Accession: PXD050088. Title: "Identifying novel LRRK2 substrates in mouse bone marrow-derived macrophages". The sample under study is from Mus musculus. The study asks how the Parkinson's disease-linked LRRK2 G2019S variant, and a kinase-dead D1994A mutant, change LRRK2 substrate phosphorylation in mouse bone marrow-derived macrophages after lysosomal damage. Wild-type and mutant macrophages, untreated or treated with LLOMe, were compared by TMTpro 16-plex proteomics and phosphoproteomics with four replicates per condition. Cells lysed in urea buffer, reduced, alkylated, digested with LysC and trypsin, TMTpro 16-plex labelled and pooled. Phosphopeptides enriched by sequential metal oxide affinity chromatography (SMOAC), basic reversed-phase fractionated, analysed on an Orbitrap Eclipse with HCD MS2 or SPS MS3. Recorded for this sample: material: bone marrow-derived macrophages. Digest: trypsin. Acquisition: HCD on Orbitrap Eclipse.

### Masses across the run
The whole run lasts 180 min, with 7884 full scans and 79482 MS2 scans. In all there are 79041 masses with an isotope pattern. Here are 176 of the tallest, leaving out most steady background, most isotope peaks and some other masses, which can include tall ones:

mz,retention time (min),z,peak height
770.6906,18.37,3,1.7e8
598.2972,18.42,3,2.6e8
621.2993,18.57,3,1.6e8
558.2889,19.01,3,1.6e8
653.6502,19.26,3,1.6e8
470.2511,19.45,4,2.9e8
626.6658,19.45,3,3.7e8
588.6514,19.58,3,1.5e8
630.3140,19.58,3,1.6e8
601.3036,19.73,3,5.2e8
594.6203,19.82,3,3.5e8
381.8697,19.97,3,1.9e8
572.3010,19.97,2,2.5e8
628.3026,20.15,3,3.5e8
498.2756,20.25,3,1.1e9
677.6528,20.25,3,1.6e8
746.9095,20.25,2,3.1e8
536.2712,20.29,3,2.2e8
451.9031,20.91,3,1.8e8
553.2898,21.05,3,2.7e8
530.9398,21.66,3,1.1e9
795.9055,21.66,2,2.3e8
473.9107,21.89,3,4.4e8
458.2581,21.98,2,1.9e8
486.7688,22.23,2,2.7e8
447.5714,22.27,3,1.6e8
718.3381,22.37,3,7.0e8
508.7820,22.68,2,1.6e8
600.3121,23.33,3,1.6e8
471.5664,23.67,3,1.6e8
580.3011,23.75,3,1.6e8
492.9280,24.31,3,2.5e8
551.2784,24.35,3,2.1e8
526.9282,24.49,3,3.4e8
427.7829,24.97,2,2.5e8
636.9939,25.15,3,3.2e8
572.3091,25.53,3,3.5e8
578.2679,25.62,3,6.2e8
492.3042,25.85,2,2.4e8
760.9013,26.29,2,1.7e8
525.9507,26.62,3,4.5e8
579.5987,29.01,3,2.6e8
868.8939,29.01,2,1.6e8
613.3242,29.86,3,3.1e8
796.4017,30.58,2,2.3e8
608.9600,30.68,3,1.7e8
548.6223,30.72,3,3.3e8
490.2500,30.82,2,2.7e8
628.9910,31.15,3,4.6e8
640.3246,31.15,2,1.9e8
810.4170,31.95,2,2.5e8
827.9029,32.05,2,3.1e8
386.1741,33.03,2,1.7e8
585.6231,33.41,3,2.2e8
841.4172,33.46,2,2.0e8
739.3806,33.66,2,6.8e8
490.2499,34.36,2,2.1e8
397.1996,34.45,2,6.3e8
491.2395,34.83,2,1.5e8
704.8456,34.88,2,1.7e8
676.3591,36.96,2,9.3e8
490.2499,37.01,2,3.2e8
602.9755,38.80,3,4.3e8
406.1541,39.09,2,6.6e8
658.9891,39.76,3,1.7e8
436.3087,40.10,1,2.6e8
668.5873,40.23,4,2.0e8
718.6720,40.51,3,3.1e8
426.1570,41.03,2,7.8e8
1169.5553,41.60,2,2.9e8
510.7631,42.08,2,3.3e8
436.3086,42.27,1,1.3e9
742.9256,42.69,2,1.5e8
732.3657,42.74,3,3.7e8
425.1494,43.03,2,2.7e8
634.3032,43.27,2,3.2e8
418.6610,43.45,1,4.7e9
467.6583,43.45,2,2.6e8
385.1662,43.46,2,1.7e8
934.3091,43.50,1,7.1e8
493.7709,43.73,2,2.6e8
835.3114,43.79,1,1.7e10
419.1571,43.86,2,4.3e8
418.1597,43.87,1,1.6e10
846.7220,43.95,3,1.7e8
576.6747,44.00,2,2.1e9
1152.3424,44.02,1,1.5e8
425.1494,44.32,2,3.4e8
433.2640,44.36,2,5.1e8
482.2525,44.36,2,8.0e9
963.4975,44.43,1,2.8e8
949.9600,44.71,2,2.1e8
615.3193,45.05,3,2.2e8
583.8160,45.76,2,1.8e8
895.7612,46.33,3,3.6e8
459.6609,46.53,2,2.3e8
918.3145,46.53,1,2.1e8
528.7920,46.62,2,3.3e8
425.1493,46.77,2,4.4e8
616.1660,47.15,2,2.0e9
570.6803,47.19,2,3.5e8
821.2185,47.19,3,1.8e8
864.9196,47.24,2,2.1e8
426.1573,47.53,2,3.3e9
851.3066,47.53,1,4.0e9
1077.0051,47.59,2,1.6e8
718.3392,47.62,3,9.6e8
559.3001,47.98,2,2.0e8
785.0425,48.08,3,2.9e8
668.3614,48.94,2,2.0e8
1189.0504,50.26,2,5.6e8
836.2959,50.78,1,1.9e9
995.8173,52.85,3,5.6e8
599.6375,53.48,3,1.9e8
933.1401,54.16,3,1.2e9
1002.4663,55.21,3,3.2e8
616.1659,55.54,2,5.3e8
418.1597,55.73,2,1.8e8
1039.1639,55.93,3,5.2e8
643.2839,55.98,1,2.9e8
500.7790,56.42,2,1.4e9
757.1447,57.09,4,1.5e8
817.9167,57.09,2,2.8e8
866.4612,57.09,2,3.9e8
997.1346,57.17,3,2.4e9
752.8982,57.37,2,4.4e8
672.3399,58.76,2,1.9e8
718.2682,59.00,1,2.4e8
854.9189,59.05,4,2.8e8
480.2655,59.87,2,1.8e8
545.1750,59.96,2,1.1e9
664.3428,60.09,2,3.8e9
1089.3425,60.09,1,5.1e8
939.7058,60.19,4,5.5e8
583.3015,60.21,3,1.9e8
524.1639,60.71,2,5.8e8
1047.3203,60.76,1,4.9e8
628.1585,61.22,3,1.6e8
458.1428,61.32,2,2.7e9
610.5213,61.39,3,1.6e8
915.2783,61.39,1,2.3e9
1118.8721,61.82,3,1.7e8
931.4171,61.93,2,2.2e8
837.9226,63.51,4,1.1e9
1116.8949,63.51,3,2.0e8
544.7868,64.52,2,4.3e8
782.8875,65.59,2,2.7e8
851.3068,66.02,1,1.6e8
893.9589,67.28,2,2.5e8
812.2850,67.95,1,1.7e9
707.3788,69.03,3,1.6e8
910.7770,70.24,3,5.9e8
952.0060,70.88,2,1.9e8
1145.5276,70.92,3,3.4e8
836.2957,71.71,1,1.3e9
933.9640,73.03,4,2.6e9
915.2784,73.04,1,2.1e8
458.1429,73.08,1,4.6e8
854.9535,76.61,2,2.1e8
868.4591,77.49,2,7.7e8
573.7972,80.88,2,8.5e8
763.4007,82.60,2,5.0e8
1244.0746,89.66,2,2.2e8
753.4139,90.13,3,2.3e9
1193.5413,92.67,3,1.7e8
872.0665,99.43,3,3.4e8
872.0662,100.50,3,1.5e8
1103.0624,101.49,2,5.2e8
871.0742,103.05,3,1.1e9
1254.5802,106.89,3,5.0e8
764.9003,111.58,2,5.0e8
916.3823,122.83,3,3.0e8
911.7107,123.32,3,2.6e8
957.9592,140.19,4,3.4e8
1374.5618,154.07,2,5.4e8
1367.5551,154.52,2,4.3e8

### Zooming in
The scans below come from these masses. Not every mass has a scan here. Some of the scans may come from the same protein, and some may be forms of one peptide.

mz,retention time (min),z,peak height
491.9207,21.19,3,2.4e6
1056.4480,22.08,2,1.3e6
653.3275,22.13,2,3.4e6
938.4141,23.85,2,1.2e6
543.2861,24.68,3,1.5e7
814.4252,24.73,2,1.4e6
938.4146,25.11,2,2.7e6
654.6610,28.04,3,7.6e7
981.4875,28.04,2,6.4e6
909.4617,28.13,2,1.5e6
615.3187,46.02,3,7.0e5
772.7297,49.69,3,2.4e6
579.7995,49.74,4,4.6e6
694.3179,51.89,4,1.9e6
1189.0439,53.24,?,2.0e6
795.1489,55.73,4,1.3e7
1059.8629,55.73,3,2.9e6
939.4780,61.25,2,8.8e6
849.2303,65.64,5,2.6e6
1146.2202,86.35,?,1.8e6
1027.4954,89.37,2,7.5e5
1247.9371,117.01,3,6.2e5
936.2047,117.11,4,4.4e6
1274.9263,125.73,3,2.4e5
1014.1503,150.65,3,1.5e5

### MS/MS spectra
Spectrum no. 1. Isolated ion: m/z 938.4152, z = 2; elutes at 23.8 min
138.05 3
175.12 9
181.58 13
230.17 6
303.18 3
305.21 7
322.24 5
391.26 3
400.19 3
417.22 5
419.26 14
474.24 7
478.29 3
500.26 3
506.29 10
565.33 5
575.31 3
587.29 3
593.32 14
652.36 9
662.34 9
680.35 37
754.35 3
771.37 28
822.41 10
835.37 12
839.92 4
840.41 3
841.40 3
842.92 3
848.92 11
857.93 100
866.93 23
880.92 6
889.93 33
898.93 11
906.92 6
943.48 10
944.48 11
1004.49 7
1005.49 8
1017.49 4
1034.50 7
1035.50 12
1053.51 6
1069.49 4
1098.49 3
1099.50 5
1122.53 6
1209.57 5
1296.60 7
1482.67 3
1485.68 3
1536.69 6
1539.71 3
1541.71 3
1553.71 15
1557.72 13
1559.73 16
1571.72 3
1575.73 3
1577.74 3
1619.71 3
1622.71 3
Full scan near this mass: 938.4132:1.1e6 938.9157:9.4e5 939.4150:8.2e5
Leading candidate: [TMTpro]-NSSSPPS[Phospho]PSSM[Oxidation]NQR, secure, 98%
From: Interferon regulatory factor 2-binding protein 2 (Irf2bp2, E9Q1P8)
Assigned peaks:
y1: 175.12
y2: 303.18
intact tag: 305.21
a1: 391.26
y3-17: 400.19
y3: 417.22
b1: 419.26
a2: 478.29
y4-64: 500.26
b2: 506.29
a3: 565.33
b3-18: 575.31
y5-64: 587.29
b3: 593.32
a4: 652.36
b4-18: 662.34
b4: 680.35
y7-64: 771.37
y7: 835.37
b7-98: 943.48
b7-98 M+1: 944.48
y10-98: 1098.49

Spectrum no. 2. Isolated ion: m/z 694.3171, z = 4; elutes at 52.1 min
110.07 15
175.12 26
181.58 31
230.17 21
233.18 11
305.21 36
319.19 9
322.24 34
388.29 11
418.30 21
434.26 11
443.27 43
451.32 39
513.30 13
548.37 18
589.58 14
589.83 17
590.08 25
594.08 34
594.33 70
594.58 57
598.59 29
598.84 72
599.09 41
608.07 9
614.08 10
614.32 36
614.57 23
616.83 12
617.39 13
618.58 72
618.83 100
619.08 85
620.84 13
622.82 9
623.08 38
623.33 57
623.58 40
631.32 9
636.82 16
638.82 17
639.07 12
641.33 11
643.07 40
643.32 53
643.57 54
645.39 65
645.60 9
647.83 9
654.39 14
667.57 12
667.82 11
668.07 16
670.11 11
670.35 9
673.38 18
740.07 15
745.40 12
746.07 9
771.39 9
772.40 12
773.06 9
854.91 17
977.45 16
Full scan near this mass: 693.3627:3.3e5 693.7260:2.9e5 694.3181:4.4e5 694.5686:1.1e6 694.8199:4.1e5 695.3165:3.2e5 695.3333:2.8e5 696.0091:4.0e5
Leading candidate: none found

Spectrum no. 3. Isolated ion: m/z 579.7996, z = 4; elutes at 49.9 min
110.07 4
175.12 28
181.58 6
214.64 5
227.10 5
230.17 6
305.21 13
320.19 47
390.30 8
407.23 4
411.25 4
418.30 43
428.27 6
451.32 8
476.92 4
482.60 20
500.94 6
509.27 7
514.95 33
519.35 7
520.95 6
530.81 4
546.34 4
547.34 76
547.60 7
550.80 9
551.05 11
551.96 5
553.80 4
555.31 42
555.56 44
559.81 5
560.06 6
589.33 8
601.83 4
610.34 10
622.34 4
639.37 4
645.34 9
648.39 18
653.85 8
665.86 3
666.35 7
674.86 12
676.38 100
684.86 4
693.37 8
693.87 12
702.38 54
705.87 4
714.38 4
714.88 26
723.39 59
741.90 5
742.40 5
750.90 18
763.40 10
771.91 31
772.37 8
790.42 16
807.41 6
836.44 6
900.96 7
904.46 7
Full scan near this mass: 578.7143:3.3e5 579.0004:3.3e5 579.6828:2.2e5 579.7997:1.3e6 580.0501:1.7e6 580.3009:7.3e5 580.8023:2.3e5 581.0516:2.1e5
Leading candidate: [TMTpro]-LEEPPELNRQS[Phospho]PNPRR, secure, 99%
From: Interferon regulatory factor 2-binding protein 2 (Irf2bp2, E9Q1P8)
Assigned peaks:
y1: 175.12
y3(2+): 214.64
internal-EP: 227.10
intact tag: 305.21
y5(2+): 320.19
a1: 390.30
y3-17: 411.25
b1: 418.30
y3: 428.27
a2: 519.35
b2: 547.34
y13(3+): 547.60
y9-98(2+): 553.80
parent-98(4+): 555.31
parent-98(4+) M+1: 555.56
y10-98(2+): 610.34
y5-17: 622.34
y5: 639.37
a3: 648.39
y11-98(2+): 674.86
b3: 676.38
y12-98(2+): 723.39
y13-98(2+): 771.91
y12(2+): 772.37
b11-98(2+): 790.42
y15-98(2+): 900.96

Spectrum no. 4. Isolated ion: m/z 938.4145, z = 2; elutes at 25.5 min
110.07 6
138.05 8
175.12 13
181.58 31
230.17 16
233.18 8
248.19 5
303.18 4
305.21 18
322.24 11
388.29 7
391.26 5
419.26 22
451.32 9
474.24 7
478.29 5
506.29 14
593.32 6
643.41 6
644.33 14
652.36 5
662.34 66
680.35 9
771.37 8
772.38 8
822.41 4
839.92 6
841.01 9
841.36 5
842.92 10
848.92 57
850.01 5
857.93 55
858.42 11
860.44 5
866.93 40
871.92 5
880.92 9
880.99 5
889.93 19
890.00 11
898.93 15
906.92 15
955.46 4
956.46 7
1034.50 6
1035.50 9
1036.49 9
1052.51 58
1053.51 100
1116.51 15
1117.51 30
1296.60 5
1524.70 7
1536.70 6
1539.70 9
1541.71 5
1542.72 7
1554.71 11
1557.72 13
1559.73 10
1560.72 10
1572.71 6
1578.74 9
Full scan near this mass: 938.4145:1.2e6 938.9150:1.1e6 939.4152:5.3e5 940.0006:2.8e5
Same precursor as scan 1, but 2 min later. A modification may sit on another residue here, which would move the fragments between the two sites. The peaks in common include scan 1's b1, b2, b3, y1 and y2.
Leading candidate: [TMTpro]-NSSS[Phospho]PPSPSSM[Oxidation]NQR, favoured, 80%
From: Interferon regulatory factor 2-binding protein 2 (Irf2bp2, E9Q1P8), if the peptide is right
Assigned peaks:
y1: 175.12
y2: 303.18
intact tag: 305.21
a1: 391.26
b1: 419.26
a2: 478.29
b2: 506.29
b3: 593.32
b4-98: 662.34
y7-64: 771.37
y9-64: 955.46
y10-64: 1052.51
y10: 1116.51

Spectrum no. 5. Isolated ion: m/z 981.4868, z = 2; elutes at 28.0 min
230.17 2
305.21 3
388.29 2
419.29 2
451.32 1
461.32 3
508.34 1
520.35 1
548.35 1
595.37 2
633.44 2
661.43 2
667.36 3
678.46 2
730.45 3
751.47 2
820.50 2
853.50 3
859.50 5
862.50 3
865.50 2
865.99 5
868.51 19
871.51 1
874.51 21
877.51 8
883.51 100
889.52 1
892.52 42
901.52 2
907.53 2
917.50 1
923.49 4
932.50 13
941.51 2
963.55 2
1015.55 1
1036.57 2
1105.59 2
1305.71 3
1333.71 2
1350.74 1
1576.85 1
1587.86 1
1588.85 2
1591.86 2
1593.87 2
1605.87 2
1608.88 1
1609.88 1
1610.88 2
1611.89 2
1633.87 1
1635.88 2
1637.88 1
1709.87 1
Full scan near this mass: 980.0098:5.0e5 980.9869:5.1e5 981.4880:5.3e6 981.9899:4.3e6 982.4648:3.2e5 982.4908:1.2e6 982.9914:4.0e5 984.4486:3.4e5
Leading candidate: [TMTpro]-RSIS[Phospho]ESS[Phospho]RSGK[TMTpro], favoured, 80%; or [TMTpro]-RSIS[Phospho]ES[Phospho]SRSGK[TMTpro], outside chance, 10%
Localization is not certain.
From: Pinin (Pnn, O35691)
Assigned peaks, taking the likeliest candidate:
intact tag: 305.21
y1: 451.32
b1: 461.32
y2: 508.34
a2: 520.35
b2: 548.35
y3: 595.37
a3: 633.44
b3: 661.43
b4-98: 730.45
y4: 751.47
y5-98: 820.50
b5-98: 859.50
y6-98: 907.53
parent-98(2+): 932.50
y7-98: 1036.57

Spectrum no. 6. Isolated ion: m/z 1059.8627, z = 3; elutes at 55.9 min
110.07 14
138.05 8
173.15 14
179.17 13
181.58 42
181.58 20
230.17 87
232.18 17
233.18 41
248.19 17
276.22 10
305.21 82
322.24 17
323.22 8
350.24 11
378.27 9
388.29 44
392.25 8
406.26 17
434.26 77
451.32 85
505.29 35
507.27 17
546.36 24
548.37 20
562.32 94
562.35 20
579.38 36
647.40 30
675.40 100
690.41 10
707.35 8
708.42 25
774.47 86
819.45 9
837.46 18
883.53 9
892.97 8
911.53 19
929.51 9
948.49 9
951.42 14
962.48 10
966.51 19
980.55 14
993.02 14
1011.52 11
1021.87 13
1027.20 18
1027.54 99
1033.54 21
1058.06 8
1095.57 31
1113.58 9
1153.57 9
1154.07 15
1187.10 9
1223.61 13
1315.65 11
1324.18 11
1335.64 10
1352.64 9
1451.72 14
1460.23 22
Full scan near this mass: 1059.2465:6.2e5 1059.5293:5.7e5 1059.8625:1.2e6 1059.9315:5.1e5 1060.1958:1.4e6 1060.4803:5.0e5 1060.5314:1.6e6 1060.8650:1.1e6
Leading candidate: [TMTpro]-EAGIVHS[Phospho]DAEK[TMTpro]EQEEEEQK[TMTpro], secure, 99%
From: Pinin (Pnn, O35691)
Assigned peaks:
immonium H: 110.07
intact tag: 305.21
a1: 406.26
b1: 434.26
y1: 451.32
b2: 505.29
b3: 562.32
y2-17: 562.35
y2: 579.38
a4: 647.40
b4: 675.40
y3-18: 690.41
y3: 708.42
b5: 774.47
y4-18: 819.45
y4: 837.46
a6: 883.53
y9(2+): 892.97
b6: 911.53
y5-18: 948.49
y5: 966.51
b7-98: 980.55
y11(2+): 993.02
parent-98(3+): 1027.20
y14-98(2+): 1153.57
y14-98(2+) M+1: 1154.07
y7: 1223.61
y8: 1352.64

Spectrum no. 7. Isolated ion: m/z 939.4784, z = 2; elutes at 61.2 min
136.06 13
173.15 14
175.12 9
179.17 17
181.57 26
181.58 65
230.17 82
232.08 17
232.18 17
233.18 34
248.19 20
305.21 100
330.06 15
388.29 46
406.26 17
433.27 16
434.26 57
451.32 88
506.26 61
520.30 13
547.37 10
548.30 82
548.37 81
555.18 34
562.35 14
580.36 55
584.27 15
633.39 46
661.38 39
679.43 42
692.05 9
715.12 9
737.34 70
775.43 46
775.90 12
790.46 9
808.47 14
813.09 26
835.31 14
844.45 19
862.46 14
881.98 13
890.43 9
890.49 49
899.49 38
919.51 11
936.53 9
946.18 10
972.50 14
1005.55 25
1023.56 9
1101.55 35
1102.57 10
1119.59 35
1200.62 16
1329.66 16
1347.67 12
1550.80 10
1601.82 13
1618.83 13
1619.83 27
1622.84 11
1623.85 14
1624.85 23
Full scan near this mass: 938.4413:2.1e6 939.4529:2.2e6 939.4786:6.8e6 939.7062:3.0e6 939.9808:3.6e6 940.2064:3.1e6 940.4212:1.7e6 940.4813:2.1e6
Leading candidate: [TMTpro]-ENINS[Phospho]QEVEK[TMTpro], secure, 99%
From: Pinin (Pnn, O35691)
Assigned peaks:
intact tag: 305.21
a1: 406.26
b1: 434.26
y1: 451.32
a2: 520.30
b2: 548.30
y2-18: 562.35
y2: 580.36
a3: 633.39
b3: 661.38
y3: 679.43
b4: 775.43
y4-18: 790.46
y4: 808.47
b5-98: 844.45
parent-98(2+): 890.49
y5-17: 919.51
y5: 936.53
b6-98: 972.50
y6-98: 1005.55
b7-98: 1101.55
y7-98: 1119.59
b8-98: 1200.62
b9-98: 1329.66

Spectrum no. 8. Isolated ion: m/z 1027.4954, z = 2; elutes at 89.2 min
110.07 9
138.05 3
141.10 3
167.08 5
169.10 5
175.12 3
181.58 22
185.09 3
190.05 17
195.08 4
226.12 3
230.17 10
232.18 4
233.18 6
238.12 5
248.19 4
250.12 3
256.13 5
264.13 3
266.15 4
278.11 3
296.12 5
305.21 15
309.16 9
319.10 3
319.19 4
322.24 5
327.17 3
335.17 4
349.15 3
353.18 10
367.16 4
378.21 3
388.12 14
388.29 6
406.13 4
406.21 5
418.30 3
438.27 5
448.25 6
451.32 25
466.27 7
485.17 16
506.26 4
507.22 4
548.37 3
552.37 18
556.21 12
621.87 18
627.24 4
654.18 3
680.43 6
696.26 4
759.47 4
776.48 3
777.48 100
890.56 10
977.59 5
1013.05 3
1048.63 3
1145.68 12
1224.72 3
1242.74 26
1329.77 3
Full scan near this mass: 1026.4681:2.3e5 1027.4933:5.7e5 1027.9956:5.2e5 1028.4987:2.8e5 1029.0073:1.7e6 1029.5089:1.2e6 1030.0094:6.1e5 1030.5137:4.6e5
Leading candidate: [Acetyl]-M[Oxidation]ES[Phospho]PAASPPASLPQTK[TMTpro], secure, 99%
From: Dual specificity mitogen-activated protein kinase kinase 3 (Map2k3, O09110)
Assigned peaks:
internal-PA-28: 141.10
internal-SP-18: 167.08
internal-PA: 169.10
internal-SP: 185.09
b1: 190.05
internal-PQ: 226.12
internal-ASP-18: 238.12
internal-ASP: 256.13
internal-PPA: 266.15
intact tag: 305.21
internal-PQT-18: 309.16
b2: 319.10
internal-PQT: 327.17
internal-ASPP: 353.18
b3-98: 388.12
y1: 451.32
internal-PPASL: 466.27
b4-98: 485.17
y2: 552.37
b5-98: 556.21
y9(2+): 621.87
b6-98: 627.24
b5: 654.18
y3: 680.43
y4-18: 759.47
y4: 777.48
y5: 890.56
y6: 977.59
y7: 1048.63
y8: 1145.68
y9-18: 1224.72
y9: 1242.74
y10: 1329.77

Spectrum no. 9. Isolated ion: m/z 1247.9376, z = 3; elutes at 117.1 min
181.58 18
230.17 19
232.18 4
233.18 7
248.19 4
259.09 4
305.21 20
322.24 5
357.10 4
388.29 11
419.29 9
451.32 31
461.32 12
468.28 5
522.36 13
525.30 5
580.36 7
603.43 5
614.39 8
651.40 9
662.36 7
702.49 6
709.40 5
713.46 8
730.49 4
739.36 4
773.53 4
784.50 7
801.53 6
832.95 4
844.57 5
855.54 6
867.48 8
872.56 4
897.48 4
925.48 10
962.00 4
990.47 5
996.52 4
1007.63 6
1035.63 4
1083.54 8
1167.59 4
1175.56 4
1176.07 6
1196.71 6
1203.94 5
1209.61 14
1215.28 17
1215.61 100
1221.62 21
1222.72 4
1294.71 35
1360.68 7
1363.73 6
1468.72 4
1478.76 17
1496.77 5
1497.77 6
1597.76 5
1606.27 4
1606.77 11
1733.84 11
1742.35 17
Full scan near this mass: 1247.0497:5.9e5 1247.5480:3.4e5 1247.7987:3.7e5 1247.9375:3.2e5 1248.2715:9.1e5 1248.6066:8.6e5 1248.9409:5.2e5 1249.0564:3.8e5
Leading candidate: [TMTpro]-RGLVAAYSGDS[Phospho]DNEEELVERLESEEEK[TMTpro], secure, 98%
From: RNA-binding protein 5 (Rbm5, Q91YE7)
Assigned peaks:
intact tag: 305.21
y1: 451.32
b1: 461.32
y2: 580.36
a3: 603.43
b3-17: 614.39
y8(2+): 662.36
a4: 702.49
y3: 709.40
b4-17: 713.46
b4: 730.49
a5: 773.53
b5-17: 784.50
b5: 801.53
y11(2+): 832.95
a6: 844.57
b6-17: 855.54
b6: 872.56
y12(2+): 897.48
y5: 925.48
y13(2+): 962.00
b16-98(2+): 990.47
a7: 1007.63
b7: 1035.63
y15(2+): 1083.54
y17-98(2+): 1175.56
y17-98(2+) M+1: 1176.07
parent-98(3+): 1215.28
b10: 1294.71
b11-98: 1363.73
b12-98: 1478.76

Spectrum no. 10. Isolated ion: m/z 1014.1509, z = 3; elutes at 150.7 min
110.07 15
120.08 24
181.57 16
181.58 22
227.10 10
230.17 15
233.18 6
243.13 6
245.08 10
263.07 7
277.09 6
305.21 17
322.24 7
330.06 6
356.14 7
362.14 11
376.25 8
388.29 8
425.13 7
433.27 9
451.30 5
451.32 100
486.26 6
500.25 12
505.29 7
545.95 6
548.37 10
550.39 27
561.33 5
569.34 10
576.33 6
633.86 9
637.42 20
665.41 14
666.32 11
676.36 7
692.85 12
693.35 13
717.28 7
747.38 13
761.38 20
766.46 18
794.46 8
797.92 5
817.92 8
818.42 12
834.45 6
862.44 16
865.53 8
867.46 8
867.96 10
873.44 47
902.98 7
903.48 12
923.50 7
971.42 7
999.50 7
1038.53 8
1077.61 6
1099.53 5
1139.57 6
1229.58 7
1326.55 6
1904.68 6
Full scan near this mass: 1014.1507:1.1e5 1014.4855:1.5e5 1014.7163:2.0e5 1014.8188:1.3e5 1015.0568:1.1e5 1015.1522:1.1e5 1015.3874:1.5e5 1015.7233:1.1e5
Leading candidate: [TMTpro]-QQDS[Phospho]QPEEVM[Oxidation]DVLEM[Oxidation]VESVK[TMTpro], secure, 99%
From: Pinin (Pnn, O35691)
Assigned peaks:
intact tag: 305.21
internal-PEE: 356.14
internal-VM[Oxidation]D: 362.14
b1: 433.27
y1: 451.32
y2: 550.39
b2: 561.33
y3: 637.42
b3: 676.36
internal-PEEVM[Oxidation]D: 717.28
y4: 766.46
y5: 865.53
b5-98: 873.44
b5: 971.42
y7-64: 1077.61
b8: 1326.55

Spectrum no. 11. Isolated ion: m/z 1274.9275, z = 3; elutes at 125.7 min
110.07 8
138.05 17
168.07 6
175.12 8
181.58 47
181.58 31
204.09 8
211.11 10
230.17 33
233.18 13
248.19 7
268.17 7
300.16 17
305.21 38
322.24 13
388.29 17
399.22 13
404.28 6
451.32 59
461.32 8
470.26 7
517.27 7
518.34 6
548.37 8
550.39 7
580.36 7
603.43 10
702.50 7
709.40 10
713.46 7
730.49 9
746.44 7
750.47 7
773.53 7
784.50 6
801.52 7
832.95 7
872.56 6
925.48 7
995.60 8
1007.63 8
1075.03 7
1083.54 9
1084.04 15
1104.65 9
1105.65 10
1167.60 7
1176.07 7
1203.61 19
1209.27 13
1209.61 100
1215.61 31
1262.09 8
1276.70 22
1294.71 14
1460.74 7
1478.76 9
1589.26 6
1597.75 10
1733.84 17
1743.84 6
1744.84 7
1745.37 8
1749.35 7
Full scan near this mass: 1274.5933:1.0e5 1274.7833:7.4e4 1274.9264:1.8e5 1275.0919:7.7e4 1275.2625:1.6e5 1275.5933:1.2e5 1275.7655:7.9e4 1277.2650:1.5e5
Leading candidate: [TMTpro]-RGLVAAYS[Phospho]GDS[Phospho]DNEEELVERLESEEEK[TMTpro] via the M+1 peak, probable, 95%
From: RNA-binding protein 5 (Rbm5, Q91YE7)
Assigned peaks:
intact tag: 305.21
y1: 451.32
b1: 461.32
b2: 518.34
y2: 580.36
a3: 603.43
a4: 702.50
y3: 709.40
b4-17: 713.46
b4: 730.49
a5: 773.53
b5-17: 784.50
b5: 801.52
y11(2+): 832.95
b6: 872.56
y5: 925.48
y15-17(2+): 1075.03
y15(2+): 1083.54
y15(2+) M+1: 1084.04
b8-98: 1104.65
b8-98 M+1: 1105.65
y7: 1167.60
b10-98: 1276.70

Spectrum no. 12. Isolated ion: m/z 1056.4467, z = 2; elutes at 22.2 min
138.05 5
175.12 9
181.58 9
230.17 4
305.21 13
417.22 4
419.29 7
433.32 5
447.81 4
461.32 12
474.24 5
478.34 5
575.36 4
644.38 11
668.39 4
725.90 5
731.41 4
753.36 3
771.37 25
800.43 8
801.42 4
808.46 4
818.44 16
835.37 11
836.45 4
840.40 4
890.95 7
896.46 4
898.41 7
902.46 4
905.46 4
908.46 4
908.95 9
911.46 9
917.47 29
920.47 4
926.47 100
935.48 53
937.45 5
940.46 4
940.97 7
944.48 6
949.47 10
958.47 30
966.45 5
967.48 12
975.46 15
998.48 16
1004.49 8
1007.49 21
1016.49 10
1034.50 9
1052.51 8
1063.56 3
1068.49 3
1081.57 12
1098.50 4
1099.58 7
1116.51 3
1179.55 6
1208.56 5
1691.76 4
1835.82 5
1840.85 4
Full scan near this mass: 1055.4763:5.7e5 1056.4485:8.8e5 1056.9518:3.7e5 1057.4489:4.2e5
Leading candidate: [TMTpro]-RNS[Phospho]SSPPS[Phospho]PSSM[Oxidation]NQR, uncertain, 40%; or [TMTpro]-RNSSS[Phospho]PPS[Phospho]PSSM[Oxidation]NQR, outside chance, 30%; or [TMTpro]-RNSS[Phospho]SPPS[Phospho]PSSM[Oxidation]NQR, outside chance, 5%
Localization is not certain.
From: Interferon regulatory factor 2-binding protein 2 (Irf2bp2, E9Q1P8), if the peptide is right
Assigned peaks, taking the likeliest candidate:
y1: 175.12
intact tag: 305.21
y3: 417.22
a1: 433.32
b1: 461.32
b2: 575.36
b3-98: 644.38
b4-98: 731.41
y7-64: 771.37
b5-98: 818.44
y7: 835.37
b5-18: 898.41
y10-98: 1098.50
b8-98: 1179.55

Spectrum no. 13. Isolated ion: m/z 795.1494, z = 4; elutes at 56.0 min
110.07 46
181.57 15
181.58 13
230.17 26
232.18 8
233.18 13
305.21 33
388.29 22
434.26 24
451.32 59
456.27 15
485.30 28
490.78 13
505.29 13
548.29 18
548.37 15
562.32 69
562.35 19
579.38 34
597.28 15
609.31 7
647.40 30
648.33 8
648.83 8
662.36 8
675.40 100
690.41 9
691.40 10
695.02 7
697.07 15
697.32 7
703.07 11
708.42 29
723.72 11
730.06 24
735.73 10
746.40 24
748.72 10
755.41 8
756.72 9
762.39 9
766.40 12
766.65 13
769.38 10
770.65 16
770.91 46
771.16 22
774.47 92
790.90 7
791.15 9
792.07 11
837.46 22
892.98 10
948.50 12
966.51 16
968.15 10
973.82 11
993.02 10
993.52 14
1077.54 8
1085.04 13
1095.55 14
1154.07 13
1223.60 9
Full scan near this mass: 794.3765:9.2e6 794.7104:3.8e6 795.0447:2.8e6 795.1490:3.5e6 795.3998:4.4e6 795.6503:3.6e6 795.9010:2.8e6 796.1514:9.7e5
The same neutral mass as scan 6, at another charge and at about the same time. Shared peaks include scan 6's y1, y2, y3, y4, y5, y7, y9(2+) and y11(2+).
Leading candidate: [TMTpro]-EAGIVHS[Phospho]DAEK[TMTpro]EQEEEEQK[TMTpro], secure, 99%
From: Pinin (Pnn, O35691)
Assigned peaks:
immonium H: 110.07
intact tag: 305.21
b1: 434.26
y1: 451.32
b6(2+): 456.27
b7-98(2+): 490.78
b2: 505.29
b8-98(2+): 548.29
b3: 562.32
y2-17: 562.35
y2: 579.38
b8(2+): 597.28
b11(3+): 609.31
a4: 647.40
b10-98(2+): 648.33
b10-98(2+) M+1: 648.83
b4: 675.40
y3-18: 690.41
y3-17: 691.40
b13(3+): 695.02
b10(2+): 697.32
y3: 708.42
parent-98(4+): 770.65
parent-98(4+) M+1: 770.91
parent-98(4+) M+2: 771.16
b5: 774.47
parent-17(4+): 790.90
parent-17(4+) M+1: 791.15
y4: 837.46
y9(2+): 892.98
y5-18: 948.50
y5: 966.51
y11(2+): 993.02
y11(2+) M+1: 993.52
y6-18: 1077.54
y13-98(2+): 1085.04
y6: 1095.55
y7: 1223.60

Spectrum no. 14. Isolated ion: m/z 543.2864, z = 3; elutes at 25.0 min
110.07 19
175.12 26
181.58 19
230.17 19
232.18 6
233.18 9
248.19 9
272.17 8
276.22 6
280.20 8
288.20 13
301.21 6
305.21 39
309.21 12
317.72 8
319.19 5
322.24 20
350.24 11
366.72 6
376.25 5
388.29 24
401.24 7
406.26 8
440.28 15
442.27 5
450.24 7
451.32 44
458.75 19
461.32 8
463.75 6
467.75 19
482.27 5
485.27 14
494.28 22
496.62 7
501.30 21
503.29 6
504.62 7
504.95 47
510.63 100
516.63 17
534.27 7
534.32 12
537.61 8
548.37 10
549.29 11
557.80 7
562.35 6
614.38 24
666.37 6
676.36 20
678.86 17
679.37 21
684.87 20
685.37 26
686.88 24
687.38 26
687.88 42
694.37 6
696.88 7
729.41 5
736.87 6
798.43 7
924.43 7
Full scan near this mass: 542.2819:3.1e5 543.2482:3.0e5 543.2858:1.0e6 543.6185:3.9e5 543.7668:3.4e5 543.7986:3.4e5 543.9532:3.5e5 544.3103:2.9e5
Leading candidate: [TMTpro]-RRDS[Phospho]DYK[TMTpro], secure, 99%
From: RNA-binding protein 5 (Rbm5, Q91YE7)
Assigned peaks:
intact tag: 305.21
b2(2+): 309.21
b3(2+): 366.72
b4-98(2+): 401.24
y1: 451.32
b5-98(2+): 458.75
b1: 461.32
parent-98(3+): 510.63
parent-17(3+): 537.61
y2: 614.38
y3: 729.41
y4-98: 798.43

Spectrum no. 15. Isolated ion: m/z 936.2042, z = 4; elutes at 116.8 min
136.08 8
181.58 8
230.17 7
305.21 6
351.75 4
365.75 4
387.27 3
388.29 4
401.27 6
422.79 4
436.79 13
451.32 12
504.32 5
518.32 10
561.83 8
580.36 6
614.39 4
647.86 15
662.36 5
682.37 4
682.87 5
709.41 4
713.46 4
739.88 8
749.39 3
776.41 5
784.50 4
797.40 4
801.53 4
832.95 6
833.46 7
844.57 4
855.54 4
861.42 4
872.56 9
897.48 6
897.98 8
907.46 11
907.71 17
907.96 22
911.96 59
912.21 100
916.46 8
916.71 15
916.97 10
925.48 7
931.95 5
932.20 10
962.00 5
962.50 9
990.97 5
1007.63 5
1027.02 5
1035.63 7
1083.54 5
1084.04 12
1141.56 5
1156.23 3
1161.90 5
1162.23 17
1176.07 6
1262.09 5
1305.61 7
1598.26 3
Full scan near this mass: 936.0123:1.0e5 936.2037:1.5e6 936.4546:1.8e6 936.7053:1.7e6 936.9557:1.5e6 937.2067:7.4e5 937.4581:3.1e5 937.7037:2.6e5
Same neutral mass as scan 9, in a different charge state and at about the same time. Shared peaks include that scan's y2, y3, y5, y8(2+), y11(2+), y12(2+), y13(2+) and y15(2+).
Leading candidate: [TMTpro]-RGLVAAYSGDS[Phospho]DNEEELVERLESEEEK[TMTpro], secure, 99%
From: RNA-binding protein 5 (Rbm5, Q91YE7)
Assigned peaks:
immonium Y: 136.08
intact tag: 305.21
b4(2+): 365.75
b5(2+): 401.27
b6(2+): 436.79
y1: 451.32
b7(2+): 518.32
b8(2+): 561.83
y2: 580.36
b3-17: 614.39
b10(2+): 647.86
y8(2+): 662.36
b11-98(2+): 682.37
b11-98(2+) M+1: 682.87
y3: 709.41
b4-17: 713.46
b12-98(2+): 739.88
y10(2+): 776.41
b5-17: 784.50
b5: 801.53
y11(2+): 832.95
y11(2+) M+1: 833.46
a6: 844.57
b6-17: 855.54
b14-98(2+): 861.42
b6: 872.56
y12(2+): 897.48
y12(2+) M+1: 897.98
y5: 925.48
parent-17(4+): 931.95
parent-17(4+) M+1: 932.20
y13(2+): 962.00
y13(2+) M+1: 962.50
a7: 1007.63
b7: 1035.63
y15(2+): 1083.54
y15(2+) M+1: 1084.04

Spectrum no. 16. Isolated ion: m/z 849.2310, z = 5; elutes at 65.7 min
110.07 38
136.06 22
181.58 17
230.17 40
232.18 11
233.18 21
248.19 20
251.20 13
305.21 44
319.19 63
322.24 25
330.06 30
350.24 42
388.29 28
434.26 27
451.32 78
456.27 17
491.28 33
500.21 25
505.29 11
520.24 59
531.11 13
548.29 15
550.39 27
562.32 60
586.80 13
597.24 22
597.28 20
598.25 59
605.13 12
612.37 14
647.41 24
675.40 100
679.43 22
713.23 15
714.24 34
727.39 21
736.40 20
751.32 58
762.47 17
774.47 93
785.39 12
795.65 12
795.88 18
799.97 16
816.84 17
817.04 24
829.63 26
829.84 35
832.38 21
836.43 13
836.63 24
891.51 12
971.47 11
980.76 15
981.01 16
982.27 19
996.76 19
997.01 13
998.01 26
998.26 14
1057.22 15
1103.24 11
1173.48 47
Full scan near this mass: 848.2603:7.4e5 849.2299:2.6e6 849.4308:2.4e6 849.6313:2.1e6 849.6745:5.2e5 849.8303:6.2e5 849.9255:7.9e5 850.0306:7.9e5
Against scan 13, the neutral mass is about 1064.55 Da heavier. Shared peaks include that scan's b1, b2, b3, b4, b5, b6(2+), b8(2+) and y1.
Leading candidate: [TMTpro]-EAGIVHS[Phospho]DAEK[TMTpro]EQEEEEQK[TMTpro]QEM[Oxidation]EVK[TMTpro], probable, 90%
From: Pinin (Pnn, O35691)
Assigned peaks:
immonium H: 110.07
intact tag: 305.21
b1: 434.26
y1: 451.32
b6(2+): 456.27
b2: 505.29
b8-98(2+): 548.29
y2: 550.39
b3: 562.32
b8(2+): 597.28
a4: 647.41
b4: 675.40
y3: 679.43
y4-64: 762.47
b5: 774.47
parent-98(5+): 829.63
parent-98(5+) M+1: 829.84
parent-64(5+): 836.43
parent-64(5+) M+1: 836.63
y5-64: 891.51

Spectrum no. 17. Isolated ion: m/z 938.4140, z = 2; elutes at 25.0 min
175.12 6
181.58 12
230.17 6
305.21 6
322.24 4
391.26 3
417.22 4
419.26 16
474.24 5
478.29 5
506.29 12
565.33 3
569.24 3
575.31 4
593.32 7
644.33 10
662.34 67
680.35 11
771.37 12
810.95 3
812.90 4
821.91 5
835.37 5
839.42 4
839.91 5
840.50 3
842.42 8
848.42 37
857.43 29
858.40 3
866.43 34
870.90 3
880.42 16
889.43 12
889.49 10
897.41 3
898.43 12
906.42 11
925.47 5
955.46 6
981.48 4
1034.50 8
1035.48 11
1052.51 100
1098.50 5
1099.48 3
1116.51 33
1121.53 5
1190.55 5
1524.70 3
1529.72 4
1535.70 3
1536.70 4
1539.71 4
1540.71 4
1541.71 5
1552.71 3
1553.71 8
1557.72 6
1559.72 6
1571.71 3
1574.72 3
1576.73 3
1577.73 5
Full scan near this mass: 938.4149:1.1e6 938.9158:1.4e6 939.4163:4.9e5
Same precursor as scan 1. A modification may sit on another residue here, which would move the fragments between the two sites. Recurring here: scan 1's b1, b2, b3, y1, y3 and y7.
Leading candidate: [TMTpro]-NSSS[Phospho]PPSPSSM[Oxidation]NQR, probable, 95%
From: Interferon regulatory factor 2-binding protein 2 (Irf2bp2, E9Q1P8)
Assigned peaks:
y1: 175.12
intact tag: 305.21
a1: 391.26
y3: 417.22
b1: 419.26
a2: 478.29
b2: 506.29
a3: 565.33
b3-18: 575.31
b3: 593.32
b4-98: 662.34
y7-64: 771.37
y7: 835.37
y8-64: 858.40
parent-98(2+): 889.43
parent-64(2+): 906.42
y9-64: 955.46
y10-64: 1052.51
y10-18: 1098.50
y10-17: 1099.48
y10: 1116.51

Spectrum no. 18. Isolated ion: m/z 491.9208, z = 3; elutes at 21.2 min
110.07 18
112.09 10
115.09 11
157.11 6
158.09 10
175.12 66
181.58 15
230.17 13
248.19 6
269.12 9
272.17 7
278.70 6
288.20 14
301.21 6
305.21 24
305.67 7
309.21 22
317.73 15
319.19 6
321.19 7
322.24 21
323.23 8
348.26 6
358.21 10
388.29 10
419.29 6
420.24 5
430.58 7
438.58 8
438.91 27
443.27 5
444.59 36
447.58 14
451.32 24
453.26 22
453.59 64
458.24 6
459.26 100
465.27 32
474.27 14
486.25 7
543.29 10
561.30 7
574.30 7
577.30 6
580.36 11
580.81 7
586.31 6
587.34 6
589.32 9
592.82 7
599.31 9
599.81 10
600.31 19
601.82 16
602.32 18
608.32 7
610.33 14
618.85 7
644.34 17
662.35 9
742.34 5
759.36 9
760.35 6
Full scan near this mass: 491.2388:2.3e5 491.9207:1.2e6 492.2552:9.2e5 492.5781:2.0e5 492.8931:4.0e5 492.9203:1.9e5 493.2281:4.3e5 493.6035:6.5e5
Leading candidate: [TMTpro]-RRDTS[Phospho]GLER, uncertain, 55%; or [TMTpro]-RRDT[Phospho]SGLER, uncertain, 45%
Localization is not certain.
From: Pinin (Pnn, O35691)
Assigned peaks, taking the likeliest candidate:
immonium R-17: 112.09
y1-18: 157.11
y1-17: 158.09
y1: 175.12
intact tag: 305.21
b2(2+): 309.21
b3-17(2+): 358.21
y8-98(2+): 458.24
parent-98(3+): 459.26
y4: 474.27
parent-17(3+): 486.25
y5-98: 543.29
b7-17(2+): 577.30
y6-98: 644.34
y7-98: 759.36

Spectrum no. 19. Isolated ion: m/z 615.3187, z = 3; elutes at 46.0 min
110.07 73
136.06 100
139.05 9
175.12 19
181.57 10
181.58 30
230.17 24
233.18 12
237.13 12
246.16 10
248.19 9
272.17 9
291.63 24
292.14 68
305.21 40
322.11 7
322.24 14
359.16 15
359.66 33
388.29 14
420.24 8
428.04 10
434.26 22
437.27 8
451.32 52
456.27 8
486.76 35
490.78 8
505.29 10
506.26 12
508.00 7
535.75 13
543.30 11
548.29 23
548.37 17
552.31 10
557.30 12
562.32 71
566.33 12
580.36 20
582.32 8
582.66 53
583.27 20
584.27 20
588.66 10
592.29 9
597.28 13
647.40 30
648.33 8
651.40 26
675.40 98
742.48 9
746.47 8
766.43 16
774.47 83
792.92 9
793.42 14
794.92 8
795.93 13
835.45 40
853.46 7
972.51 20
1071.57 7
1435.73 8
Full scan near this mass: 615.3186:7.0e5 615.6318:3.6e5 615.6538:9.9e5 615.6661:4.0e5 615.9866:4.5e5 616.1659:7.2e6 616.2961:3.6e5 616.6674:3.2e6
Relative to scan 6, this peptide measures about 1333.63 Da lighter. The peaks in common include scan 6's b1, b2, b3, b4, b5 and y1.
Leading candidate: [TMTpro]-EAGIVHS[Phospho]DAEK[TMTpro], secure, 99%
From: Pinin (Pnn, O35691)
Assigned peaks:
immonium H: 110.07
internal-VH: 237.13
intact tag: 305.21
b1: 434.26
y1: 451.32
b6(2+): 456.27
y6-98(2+): 486.76
b7-98(2+): 490.78
b2: 505.29
y6(2+): 535.75
b8-98(2+): 548.29
b3: 562.32
y2: 580.36
parent-98(3+): 582.66
b8(2+): 597.28
a4: 647.40
b10-98(2+): 648.33
y3: 651.40
b4: 675.40
a5: 746.47
y4: 766.43
b5: 774.47
y5-98: 835.45
y6-98: 972.51
y7-98: 1071.57

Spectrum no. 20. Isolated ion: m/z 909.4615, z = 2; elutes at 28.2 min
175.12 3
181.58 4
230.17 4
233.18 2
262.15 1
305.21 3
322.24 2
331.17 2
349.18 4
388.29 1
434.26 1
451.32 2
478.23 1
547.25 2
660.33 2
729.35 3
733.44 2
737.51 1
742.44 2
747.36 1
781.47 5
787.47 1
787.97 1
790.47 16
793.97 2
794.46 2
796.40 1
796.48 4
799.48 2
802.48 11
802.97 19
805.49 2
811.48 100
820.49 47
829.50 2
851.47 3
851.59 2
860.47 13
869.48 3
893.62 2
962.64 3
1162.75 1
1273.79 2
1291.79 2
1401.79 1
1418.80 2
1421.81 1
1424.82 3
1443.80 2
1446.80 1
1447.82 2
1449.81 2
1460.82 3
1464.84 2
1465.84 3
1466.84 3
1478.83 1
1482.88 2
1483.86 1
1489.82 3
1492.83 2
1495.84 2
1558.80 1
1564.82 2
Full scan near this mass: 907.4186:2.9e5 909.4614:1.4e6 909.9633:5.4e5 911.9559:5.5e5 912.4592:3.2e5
Leading candidate: [TMTpro]-K[TMTpro]RS[Phospho]ISES[Phospho]SR, uncertain, 60%; or [TMTpro]-K[TMTpro]RS[Phospho]IS[Phospho]ESSR, outside chance, 30%
Localization is not certain.
From: Pinin (Pnn, O35691)
Assigned peaks, taking the likeliest candidate:
y1: 175.12
y2: 262.15
intact tag: 305.21
y3-98: 331.17
y5-98: 547.25
y6-98: 660.33
b1: 737.51
parent-98(2+): 860.47
b2: 893.62
b3-98: 962.64
b5-98: 1162.75
b6-98: 1291.79

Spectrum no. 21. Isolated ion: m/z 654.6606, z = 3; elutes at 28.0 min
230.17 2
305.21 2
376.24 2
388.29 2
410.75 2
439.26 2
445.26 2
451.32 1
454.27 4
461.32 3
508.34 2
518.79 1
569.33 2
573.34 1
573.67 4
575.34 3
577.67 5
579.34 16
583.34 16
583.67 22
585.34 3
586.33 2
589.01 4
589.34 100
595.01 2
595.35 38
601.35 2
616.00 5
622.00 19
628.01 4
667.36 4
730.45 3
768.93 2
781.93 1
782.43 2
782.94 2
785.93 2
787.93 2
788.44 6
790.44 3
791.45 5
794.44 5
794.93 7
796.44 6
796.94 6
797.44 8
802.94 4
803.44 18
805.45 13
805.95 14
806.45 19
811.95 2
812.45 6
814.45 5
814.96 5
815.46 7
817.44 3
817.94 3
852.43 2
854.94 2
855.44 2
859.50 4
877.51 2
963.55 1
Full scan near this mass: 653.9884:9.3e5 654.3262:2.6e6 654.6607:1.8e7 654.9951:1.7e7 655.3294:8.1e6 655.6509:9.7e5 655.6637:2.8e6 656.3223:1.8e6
Leading candidate: [TMTpro]-RS[Phospho]ISESS[Phospho]RSGK[TMTpro], uncertain, 40%; or [TMTpro]-RSIS[Phospho]ESS[Phospho]RSGK[TMTpro], outside chance, 20%; or [TMTpro]-RS[Phospho]ISESSRS[Phospho]GK[TMTpro], outside chance, 10%; or [TMTpro]-RSISES[Phospho]S[Phospho]RSGK[TMTpro], outside chance, 5%
Localization is not certain.
From: Pinin (Pnn, O35691), if the peptide is right
Assigned peaks, taking the likeliest candidate:
intact tag: 305.21
y4(2+): 376.24
y5-98(2+): 410.75
y1: 451.32
y6-98(2+): 454.27
b1: 461.32
y2: 508.34
y7-98(2+): 518.79
parent-98(3+): 622.00
b4-98: 730.45
b5-98: 859.50

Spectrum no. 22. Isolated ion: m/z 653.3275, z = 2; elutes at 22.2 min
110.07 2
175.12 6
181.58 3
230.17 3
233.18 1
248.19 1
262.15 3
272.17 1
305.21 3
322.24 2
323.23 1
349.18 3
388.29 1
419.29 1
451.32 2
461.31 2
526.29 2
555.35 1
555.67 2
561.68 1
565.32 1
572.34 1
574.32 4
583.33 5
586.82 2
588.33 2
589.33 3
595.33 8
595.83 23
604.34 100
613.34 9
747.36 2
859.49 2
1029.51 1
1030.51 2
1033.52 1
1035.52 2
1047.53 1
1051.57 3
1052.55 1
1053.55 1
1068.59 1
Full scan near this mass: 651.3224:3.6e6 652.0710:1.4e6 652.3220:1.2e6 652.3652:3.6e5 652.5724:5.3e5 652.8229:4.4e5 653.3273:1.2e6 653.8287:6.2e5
Leading candidate: [TMTpro]-RS[Phospho]ISESSR, uncertain, 55%; or [TMTpro]-RSIS[Phospho]ESSR, uncertain, 40%
Localization is not certain.
From: Pinin (Pnn, O35691)
Assigned peaks, taking the likeliest candidate:
y1: 175.12
y2: 262.15
intact tag: 305.21
y3: 349.18
b1: 461.31
parent-98(2+): 604.34
y7-98: 747.36
b5-98: 859.49

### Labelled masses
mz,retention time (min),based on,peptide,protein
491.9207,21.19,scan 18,[TMTpro]-RRDTS[Phospho]GLER (site uncertain),Pnn
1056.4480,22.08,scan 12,[TMTpro]-RNS[Phospho]SSPPS[Phospho]PSSM[Oxidation]NQR (only a guess),"Irf2bp2, if the peptide is right"
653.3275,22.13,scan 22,[TMTpro]-RS[Phospho]ISESSR (site uncertain),Pnn
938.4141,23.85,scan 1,[TMTpro]-NSSSPPS[Phospho]PSSM[Oxidation]NQR,Irf2bp2
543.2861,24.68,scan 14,[TMTpro]-RRDS[Phospho]DYK[TMTpro],Rbm5
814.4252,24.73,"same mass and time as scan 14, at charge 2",[TMTpro]-RRDS[Phospho]DYK[TMTpro],Rbm5
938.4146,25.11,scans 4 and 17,[TMTpro]-NSSS[Phospho]PPSPSSM[Oxidation]NQR,Irf2bp2
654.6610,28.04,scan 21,[TMTpro]-RS[Phospho]ISESS[Phospho]RSGK[TMTpro] (only a guess),"Pnn, if the peptide is right"
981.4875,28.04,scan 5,[TMTpro]-RSIS[Phospho]ESS[Phospho]RSGK[TMTpro] (site uncertain),Pnn
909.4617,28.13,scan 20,[TMTpro]-K[TMTpro]RS[Phospho]ISES[Phospho]SR (site uncertain),Pnn
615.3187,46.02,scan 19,[TMTpro]-EAGIVHS[Phospho]DAEK[TMTpro],Pnn
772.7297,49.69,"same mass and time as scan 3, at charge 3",[TMTpro]-LEEPPELNRQS[Phospho]PNPRR,Irf2bp2
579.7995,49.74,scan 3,[TMTpro]-LEEPPELNRQS[Phospho]PNPRR,Irf2bp2
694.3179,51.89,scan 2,unlabelled,-
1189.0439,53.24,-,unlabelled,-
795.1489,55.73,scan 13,[TMTpro]-EAGIVHS[Phospho]DAEK[TMTpro]EQEEEEQK[TMTpro],Pnn
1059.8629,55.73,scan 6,[TMTpro]-EAGIVHS[Phospho]DAEK[TMTpro]EQEEEEQK[TMTpro],Pnn
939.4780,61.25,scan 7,[TMTpro]-ENINS[Phospho]QEVEK[TMTpro],Pnn
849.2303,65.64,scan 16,[TMTpro]-EAGIVHS[Phospho]DAEK[TMTpro]EQEEEEQK[TMTpro]QEM[Oxidation]EVK[TMTpro],Pnn
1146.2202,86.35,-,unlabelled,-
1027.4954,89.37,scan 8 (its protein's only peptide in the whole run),[Acetyl]-M[Oxidation]ES[Phospho]PAASPPASLPQTK[TMTpro],Map2k3 (rests on one peptide)
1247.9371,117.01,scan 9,[TMTpro]-RGLVAAYSGDS[Phospho]DNEEELVERLESEEEK[TMTpro],Rbm5
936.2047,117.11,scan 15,[TMTpro]-RGLVAAYSGDS[Phospho]DNEEELVERLESEEEK[TMTpro],Rbm5
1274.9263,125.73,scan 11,[TMTpro]-RGLVAAYS[Phospho]GDS[Phospho]DNEEELVERLESEEEK[TMTpro] via the M+1 peak,Rbm5
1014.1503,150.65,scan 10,[TMTpro]-QQDS[Phospho]QPEEVM[Oxidation]DVLEM[Oxidation]VESVK[TMTpro],Pnn

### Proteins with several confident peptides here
- Scans 1, 3 and 17: 2 peptides of Interferon regulatory factor 2-binding protein 2 (Irf2bp2, E9Q1P8). These scans cover residues 159-174 and 437-450 of its 570 residues. Scans 4 and 12 may belong here too.
- Scans 5, 6, 7, 10, 13, 16, 18, 19, 20 and 22: 9 peptides of Pinin (Pnn, O35691). These scans cover residues 340-364, 377-396, 446-455, 662-670 and 696-707 of its 725 residues. Scan 21 may belong here too.
- Scans 9, 11, 14 and 15: 2 peptides of RNA-binding protein 5 (Rbm5, Q91YE7). These scans cover residues 34-40 and 614-640 of its 815 residues.